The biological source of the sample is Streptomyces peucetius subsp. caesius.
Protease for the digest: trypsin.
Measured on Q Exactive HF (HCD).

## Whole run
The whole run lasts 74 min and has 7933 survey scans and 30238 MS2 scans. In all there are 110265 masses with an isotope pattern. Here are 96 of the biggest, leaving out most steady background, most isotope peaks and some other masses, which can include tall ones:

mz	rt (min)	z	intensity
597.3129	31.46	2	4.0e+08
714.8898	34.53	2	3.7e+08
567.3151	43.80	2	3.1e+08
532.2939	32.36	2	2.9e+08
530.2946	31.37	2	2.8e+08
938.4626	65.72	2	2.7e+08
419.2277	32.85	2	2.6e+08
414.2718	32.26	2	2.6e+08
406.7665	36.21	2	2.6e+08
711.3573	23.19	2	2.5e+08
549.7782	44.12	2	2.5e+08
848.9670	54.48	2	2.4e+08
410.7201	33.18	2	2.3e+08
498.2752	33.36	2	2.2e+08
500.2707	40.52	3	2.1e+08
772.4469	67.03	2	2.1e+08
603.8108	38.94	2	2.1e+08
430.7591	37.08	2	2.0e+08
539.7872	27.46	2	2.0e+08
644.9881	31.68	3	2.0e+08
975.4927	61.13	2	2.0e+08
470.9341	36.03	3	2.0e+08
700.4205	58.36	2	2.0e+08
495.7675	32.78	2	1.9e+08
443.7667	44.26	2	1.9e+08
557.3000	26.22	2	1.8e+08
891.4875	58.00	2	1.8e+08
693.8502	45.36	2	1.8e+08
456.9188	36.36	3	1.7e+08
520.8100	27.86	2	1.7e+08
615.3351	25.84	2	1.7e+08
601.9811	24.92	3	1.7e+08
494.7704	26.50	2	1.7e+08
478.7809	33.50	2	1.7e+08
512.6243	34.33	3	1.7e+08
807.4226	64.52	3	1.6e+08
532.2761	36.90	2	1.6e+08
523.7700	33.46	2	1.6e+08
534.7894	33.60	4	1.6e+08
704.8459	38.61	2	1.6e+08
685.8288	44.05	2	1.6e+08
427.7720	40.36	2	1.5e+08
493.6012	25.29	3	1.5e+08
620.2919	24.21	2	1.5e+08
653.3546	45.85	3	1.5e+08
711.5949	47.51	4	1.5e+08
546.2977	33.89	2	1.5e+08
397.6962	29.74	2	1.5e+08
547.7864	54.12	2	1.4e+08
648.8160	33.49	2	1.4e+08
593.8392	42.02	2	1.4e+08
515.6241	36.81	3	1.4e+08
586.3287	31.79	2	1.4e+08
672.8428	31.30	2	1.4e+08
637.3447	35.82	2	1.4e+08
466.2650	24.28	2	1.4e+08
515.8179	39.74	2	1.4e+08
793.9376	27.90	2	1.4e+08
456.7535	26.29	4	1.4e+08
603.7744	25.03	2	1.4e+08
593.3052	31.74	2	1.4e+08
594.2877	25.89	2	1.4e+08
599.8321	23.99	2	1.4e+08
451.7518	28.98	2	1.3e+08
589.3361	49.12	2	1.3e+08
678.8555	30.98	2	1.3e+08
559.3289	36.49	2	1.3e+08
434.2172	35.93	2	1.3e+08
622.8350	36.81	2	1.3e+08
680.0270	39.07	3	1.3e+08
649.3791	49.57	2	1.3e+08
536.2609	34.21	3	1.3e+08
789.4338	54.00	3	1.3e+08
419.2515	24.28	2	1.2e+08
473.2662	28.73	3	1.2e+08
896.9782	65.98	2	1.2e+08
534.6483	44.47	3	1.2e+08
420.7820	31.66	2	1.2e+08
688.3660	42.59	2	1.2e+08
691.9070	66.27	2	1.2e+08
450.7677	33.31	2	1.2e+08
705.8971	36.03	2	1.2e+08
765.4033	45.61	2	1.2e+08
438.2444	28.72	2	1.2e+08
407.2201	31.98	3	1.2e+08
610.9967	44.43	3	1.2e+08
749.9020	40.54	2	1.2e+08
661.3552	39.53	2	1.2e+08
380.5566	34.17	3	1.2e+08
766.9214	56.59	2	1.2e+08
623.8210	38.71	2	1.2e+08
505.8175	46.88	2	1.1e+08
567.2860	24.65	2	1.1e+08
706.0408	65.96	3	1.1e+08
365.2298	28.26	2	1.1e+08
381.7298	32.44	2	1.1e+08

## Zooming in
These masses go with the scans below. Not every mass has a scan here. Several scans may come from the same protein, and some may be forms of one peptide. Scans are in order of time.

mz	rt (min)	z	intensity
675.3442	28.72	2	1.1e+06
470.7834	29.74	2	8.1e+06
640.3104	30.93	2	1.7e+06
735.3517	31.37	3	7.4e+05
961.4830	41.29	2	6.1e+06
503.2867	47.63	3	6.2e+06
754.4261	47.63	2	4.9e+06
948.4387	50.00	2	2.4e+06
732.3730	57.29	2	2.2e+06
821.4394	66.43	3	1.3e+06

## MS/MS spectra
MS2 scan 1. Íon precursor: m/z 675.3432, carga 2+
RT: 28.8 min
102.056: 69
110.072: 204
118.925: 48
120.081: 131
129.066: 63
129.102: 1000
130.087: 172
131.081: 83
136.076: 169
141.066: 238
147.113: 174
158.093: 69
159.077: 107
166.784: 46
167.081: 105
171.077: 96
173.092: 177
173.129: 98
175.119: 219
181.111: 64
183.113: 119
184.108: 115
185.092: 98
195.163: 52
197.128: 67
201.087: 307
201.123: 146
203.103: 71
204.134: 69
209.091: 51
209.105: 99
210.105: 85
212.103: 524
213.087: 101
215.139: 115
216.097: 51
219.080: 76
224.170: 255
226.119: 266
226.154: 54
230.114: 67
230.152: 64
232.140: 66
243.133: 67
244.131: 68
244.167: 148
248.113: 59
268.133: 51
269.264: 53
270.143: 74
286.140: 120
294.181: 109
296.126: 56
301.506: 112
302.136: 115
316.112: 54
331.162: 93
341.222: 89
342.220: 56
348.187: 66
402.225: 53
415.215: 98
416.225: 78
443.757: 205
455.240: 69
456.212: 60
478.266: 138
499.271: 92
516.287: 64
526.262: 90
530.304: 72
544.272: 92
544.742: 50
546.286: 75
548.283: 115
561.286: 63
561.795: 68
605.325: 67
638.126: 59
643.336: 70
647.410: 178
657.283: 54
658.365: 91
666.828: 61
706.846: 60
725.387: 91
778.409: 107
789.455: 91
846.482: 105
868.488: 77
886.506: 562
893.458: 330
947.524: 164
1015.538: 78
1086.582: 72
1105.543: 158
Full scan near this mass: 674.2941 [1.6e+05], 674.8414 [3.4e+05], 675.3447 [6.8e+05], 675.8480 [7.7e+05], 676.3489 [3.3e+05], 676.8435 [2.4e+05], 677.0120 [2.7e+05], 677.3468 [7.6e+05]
Top candidate: unassigned

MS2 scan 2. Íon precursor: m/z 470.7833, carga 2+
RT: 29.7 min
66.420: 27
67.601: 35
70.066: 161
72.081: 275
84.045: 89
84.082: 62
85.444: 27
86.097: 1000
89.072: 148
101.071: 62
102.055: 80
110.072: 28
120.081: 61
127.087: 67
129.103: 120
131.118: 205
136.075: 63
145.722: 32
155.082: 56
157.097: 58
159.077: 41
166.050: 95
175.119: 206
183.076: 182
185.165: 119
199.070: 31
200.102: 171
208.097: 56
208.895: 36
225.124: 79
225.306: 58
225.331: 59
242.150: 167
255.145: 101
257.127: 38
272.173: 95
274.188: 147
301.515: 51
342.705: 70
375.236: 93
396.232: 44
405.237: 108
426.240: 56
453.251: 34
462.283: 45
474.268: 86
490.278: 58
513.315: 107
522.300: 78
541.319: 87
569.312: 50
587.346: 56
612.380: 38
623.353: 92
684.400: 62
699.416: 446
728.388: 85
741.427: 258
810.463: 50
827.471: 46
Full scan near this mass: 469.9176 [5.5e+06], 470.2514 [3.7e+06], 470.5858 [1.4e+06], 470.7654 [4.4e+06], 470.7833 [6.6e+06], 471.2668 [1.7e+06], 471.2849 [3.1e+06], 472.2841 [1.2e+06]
Top candidate: IQSVLQPR 99%
Labelled peaks:
- 175.119: y1
- 272.173: y2
- 513.315: y4
- 612.380: y5
- 699.416: y6
- 827.471: y7
- 242.150: b2
- 255.145: y2-NH3
- 405.237: y7-H2O++
- 225.124: b2-NH3
- 70.066: P immonium
- 72.081: V immonium
- 84.045: Q-NH3 immonium
- 86.097: L/I immonium
- 101.071: Q immonium
Probably co-isolated: AQGPLAEVR (2+, m/z 470.77): b2 200.102, b3 257.127, y2 274.188, y4 474.268, y6 684.400, y7 741.427

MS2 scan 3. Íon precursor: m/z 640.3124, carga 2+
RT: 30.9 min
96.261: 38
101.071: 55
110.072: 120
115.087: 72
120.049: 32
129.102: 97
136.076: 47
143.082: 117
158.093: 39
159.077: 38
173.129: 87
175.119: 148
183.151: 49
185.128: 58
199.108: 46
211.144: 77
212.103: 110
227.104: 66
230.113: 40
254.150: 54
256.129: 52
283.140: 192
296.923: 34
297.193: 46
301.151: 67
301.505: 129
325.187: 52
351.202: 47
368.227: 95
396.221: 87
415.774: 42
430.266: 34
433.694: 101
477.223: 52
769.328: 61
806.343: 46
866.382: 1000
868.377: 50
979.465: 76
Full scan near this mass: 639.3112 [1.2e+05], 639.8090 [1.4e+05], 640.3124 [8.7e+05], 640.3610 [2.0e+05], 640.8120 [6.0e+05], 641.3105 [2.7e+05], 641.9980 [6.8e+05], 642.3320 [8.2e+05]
Top candidate: AAGTLPEYAAC[Carbamidomethyl]R 99%
From: Putative epimerase (dnmU, O33707)
Labelled peaks:
- 175.119: y1
- 477.223: y4
- 769.328: y6
- 866.382: y7
- 433.694: y7++
- 979.465: y8
- 143.082: b2
- 301.151: b4
- 158.093: y1-NH3
- 283.140: b4-H2O
- 396.221: b5-H2O
- 115.087: a2
- 159.077: int. GT
- 183.151: int. LP-CO
- 199.108: int. PE-CO
- 211.144: int. LP
- 212.103: int. AGT-H2O
- 227.104: int. PE
- 230.113: int. AGT
- 136.076: Y immonium

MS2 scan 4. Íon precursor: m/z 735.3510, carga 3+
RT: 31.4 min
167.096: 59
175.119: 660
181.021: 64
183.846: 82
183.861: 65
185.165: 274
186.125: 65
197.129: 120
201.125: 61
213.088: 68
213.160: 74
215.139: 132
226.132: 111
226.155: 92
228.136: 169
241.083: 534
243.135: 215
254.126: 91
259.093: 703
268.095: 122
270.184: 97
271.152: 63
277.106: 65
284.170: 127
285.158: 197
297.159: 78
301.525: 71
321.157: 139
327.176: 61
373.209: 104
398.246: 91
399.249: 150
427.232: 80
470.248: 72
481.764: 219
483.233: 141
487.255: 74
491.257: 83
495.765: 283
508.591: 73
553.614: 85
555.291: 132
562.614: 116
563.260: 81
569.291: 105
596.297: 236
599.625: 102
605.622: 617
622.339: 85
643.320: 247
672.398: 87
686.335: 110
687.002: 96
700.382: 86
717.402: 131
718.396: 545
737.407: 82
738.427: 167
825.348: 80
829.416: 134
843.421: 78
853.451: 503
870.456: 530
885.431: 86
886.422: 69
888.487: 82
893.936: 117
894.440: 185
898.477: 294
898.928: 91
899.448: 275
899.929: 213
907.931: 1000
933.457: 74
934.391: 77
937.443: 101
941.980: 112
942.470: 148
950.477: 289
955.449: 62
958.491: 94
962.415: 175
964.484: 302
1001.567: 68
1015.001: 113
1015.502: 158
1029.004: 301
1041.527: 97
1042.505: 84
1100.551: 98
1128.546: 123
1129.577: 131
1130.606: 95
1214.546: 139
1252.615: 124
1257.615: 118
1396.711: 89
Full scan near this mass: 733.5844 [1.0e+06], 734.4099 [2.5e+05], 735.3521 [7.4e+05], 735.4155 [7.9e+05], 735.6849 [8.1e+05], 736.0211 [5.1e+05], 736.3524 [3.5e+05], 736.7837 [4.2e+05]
Top candidate: unknown

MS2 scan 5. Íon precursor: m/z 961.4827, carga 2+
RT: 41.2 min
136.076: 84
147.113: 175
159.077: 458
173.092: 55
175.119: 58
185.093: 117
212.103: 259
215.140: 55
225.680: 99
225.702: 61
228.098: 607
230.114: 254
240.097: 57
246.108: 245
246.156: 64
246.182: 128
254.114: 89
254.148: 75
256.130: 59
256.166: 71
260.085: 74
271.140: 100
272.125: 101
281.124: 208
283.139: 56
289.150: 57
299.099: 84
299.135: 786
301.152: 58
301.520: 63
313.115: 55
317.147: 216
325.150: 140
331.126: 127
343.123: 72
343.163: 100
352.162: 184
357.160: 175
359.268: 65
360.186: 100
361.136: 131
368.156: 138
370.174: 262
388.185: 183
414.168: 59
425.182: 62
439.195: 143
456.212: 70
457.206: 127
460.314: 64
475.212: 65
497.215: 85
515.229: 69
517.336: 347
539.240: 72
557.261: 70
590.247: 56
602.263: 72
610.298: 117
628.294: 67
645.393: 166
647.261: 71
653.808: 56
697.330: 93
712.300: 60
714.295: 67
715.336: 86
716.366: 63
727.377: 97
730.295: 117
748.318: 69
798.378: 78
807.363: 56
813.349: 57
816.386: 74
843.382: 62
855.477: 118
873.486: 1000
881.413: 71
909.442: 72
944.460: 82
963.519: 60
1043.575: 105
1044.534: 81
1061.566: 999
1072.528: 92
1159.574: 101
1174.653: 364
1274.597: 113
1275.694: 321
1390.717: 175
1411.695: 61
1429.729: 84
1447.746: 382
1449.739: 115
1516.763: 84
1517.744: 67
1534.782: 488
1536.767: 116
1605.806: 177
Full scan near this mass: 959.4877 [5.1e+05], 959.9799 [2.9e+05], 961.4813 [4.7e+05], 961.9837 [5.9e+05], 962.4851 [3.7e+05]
Top candidate: SASAASGDTLTSPMQGTIVK 99%
Labelled peaks:
- 147.113: y1
- 246.182: y2
- 359.268: y3
- 460.314: y4
- 517.336: y5
- 645.393: y6
- 873.486: y8
- 1061.566: y10
- 1174.653: y11
- 1275.694: y12
- 1390.717: y13
- 1447.746: y14
- 1534.782: y15
- 1605.806: y16
- 159.077: b2
- 246.108: b3
- 317.147: b4
- 388.185: b5
- 475.212: b6
- 647.261: b8
- 748.318: b9
- 855.477: y8-H2O
- 1043.575: y10-H2O
- 1044.534: y10-NH3
- 1429.729: y14-H2O
- 1516.763: y15-H2O
- 1517.744: y15-NH3
- 909.442: y19-NH3++
- 228.098: b3-H2O
- 299.135: b4-H2O
- 370.174: b5-H2O
- 457.206: b6-H2O
- 730.295: b9-H2O
- 843.382: b10-H2O
- 289.150: a4
- 360.186: a5
- 185.093: int. SP
- 212.103: int. ASA-H2O
- 215.140: int. TL
- 230.114: int. ASA
- 301.152: int. ASAA
- 331.126: int. ASGD
- 357.160: int. PMQ
- 361.136: int. SGDT
- 515.229: int. PMQGT

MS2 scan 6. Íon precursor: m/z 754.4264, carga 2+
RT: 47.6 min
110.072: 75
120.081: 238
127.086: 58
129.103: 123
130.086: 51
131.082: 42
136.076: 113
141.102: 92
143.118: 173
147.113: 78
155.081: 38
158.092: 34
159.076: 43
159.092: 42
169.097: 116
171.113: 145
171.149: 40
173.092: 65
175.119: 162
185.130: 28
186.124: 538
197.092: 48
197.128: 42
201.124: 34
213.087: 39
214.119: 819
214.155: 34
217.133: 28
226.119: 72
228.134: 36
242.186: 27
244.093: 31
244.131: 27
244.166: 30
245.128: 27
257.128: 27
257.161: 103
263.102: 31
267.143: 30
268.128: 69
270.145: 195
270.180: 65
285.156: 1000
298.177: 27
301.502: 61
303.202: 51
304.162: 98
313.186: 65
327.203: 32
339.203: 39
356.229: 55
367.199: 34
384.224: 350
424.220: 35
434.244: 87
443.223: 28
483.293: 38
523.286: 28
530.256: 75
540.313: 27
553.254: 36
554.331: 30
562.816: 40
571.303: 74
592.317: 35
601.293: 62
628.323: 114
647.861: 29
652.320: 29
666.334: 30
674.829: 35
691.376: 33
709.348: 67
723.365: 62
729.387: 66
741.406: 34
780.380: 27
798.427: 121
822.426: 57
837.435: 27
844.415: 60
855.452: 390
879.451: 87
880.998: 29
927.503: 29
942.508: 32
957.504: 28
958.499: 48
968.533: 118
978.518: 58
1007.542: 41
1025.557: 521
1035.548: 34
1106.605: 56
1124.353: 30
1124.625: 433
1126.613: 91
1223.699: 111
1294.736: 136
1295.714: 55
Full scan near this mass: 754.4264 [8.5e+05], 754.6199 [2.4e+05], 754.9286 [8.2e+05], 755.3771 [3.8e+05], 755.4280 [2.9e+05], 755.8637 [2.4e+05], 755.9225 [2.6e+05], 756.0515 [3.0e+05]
Top candidate: NVAVVGLGGLGHMGVK 99%
Labelled peaks:
- 147.113: y1
- 303.202: y3
- 434.244: y4
- 571.303: y5
- 628.323: y6
- 741.406: y7
- 798.427: y8
- 855.452: y9
- 968.533: y10
- 1025.557: y11
- 1124.625: y12
- 562.816: y12++
- 1223.699: y13
- 1294.736: y14
- 214.119: b2
- 285.156: b3
- 384.224: b4
- 483.293: b5
- 540.313: b6
- 129.103: y1-H2O
- 130.086: y1-NH3
- 197.092: b2-NH3
- 267.143: b3-H2O
- 268.128: b3-NH3
- 367.199: b4-NH3
- 523.286: b6-NH3
- 186.124: a2
- 257.161: a3
- 356.229: a4
- 143.118: int. VA-CO
- 171.113: int. VA
- 228.134: int. GLG
- 270.180: int. VAV
- 327.203: int. AVVG
- 110.072: H immonium

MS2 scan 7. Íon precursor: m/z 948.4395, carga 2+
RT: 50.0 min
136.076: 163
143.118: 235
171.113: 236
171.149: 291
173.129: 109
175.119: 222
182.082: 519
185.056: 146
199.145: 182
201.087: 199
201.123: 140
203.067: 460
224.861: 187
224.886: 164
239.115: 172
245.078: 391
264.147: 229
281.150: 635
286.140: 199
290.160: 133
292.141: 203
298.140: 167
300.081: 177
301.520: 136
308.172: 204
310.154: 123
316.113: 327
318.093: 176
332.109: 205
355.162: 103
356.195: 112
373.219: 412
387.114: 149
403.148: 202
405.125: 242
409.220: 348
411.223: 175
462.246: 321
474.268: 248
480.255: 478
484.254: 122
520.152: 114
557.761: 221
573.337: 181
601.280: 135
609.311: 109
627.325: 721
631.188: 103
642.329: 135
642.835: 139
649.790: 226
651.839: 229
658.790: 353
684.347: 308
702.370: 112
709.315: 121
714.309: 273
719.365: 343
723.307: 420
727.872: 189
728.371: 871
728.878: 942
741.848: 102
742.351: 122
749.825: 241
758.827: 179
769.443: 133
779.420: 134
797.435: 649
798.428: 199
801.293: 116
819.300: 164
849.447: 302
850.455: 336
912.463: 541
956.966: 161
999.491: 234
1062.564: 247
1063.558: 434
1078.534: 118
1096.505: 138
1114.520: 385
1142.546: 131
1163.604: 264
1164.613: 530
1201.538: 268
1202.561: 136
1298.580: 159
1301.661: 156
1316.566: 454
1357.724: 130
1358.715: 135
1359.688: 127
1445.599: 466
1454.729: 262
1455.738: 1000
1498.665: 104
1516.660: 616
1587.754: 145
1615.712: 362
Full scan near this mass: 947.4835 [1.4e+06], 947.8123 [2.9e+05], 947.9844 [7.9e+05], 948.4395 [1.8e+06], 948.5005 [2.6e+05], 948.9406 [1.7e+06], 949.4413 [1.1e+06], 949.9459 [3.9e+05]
Top candidate: AVHTAFGLDSDSDEAVVY 99%
Labelled peaks:
- 182.082: y1
- 281.150: y2
- 171.113: b2
- 308.172: b3
- 409.220: b4
- 480.255: b5
- 627.325: b6
- 684.347: b7
- 797.435: b8
- 912.463: b9
- 999.491: b10
- 1114.520: b11
- 557.761: b11++
- 1201.538: b12
- 601.280: b12++
- 1316.566: b13
- 658.790: b13++
- 1445.599: b14
- 723.307: b14++
- 1516.660: b15
- 758.827: b15++
- 1615.712: b16
- 290.160: b3-H2O
- 462.246: b5-H2O
- 609.311: b6-H2O
- 779.420: b8-H2O
- 1096.505: b11-H2O
- 1298.580: b13-H2O
- 649.790: b13-H2O++
- 714.309: b14-H2O++
- 1498.665: b15-H2O
- 749.825: b15-H2O++
- 143.118: a2
- 171.149: int. VV-CO
- 185.056: int. DS-H2O
- 199.145: int. VV
- 201.087: int. EA
- 203.067: int. DS
- 239.115: int. HT
- 245.078: int. DE
- 286.140: int. GLD
- 300.081: int. DSD-H2O
- 316.113: int. DEA
- 318.093: int. DSD
- 332.109: int. SDE
- 403.148: int. SDEA
- 405.125: int. DSDS
- 136.076: Y immonium

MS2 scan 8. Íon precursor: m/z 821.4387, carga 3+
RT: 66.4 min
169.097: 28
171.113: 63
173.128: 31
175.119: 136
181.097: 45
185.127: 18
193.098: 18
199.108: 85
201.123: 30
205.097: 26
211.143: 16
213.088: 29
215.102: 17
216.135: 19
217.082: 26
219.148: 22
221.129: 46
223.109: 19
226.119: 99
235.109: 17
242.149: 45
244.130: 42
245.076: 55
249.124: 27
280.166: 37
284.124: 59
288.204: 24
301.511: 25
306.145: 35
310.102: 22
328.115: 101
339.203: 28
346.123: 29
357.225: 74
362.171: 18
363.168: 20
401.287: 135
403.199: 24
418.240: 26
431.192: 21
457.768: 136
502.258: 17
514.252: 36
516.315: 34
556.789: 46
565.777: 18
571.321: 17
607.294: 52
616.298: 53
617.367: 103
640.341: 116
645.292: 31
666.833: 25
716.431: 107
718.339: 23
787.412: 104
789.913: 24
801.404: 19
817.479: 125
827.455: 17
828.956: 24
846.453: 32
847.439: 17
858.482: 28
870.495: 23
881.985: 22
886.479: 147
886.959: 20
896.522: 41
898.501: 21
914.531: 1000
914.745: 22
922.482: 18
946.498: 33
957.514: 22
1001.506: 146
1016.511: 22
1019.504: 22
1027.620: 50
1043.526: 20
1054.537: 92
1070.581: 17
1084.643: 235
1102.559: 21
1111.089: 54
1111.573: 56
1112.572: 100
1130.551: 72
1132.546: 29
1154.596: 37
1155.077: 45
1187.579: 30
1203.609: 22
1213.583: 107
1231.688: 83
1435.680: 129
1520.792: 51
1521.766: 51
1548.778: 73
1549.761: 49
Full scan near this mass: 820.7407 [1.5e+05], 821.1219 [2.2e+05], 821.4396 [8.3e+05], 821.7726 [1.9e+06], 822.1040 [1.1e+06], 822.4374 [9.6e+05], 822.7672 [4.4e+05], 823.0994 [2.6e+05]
Top candidate: SLRPADFVDETFGLPTVTDILR 99%
Labelled peaks:
- 175.119: y1
- 288.204: y2
- 401.287: y3
- 516.315: y4
- 617.367: y5
- 716.431: y6
- 817.479: y7
- 914.531: y8
- 457.768: y8++
- 1027.620: y9
- 1084.643: y10
- 201.123: b2
- 357.225: b3
- 640.341: b6
- 787.412: b7
- 886.479: b8
- 1001.506: b9
- 1130.551: b10
- 565.777: b10++
- 616.298: b11++
- 1435.680: b13
- 1548.778: b14
- 896.522: y8-H2O
- 1213.583: b11-H2O
- 607.294: b11-H2O++
- 173.128: a2
- 858.482: a8
- 1102.559: a10
- 169.097: int. PA
- 171.113: int. GL
- 181.097: int. PT-H2O
- 199.108: int. PT
- 205.097: int. FG
- 211.143: int. LP
- 215.102: int. VD
- 217.082: int. TD
- 221.129: int. TF-CO
- 245.076: int. DE
- 249.124: int. TF
- 284.124: int. PAD
- 306.145: int. TFG
- 328.115: int. DET-H2O
- 346.123: int. DET
- 362.171: int. DFV
- 431.192: int. PADF
- 514.252: int. PTVTD
- 645.292: int. PADFVD

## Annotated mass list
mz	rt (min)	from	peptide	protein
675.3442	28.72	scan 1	unassigned	-
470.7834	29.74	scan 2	IQSVLQPR	-
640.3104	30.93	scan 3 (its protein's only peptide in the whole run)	AAGTLPEYAAC[Carbamidomethyl]R	dnmU (rests on one peptide)
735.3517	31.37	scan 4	unassigned	-
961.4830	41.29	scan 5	SASAASGDTLTSPMQGTIVK	-
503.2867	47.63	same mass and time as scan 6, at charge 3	NVAVVGLGGLGHMGVK	-
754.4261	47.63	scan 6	NVAVVGLGGLGHMGVK	-
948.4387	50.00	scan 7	AVHTAFGLDSDSDEAVVY	-
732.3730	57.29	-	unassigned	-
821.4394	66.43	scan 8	SLRPADFVDETFGLPTVTDILR	-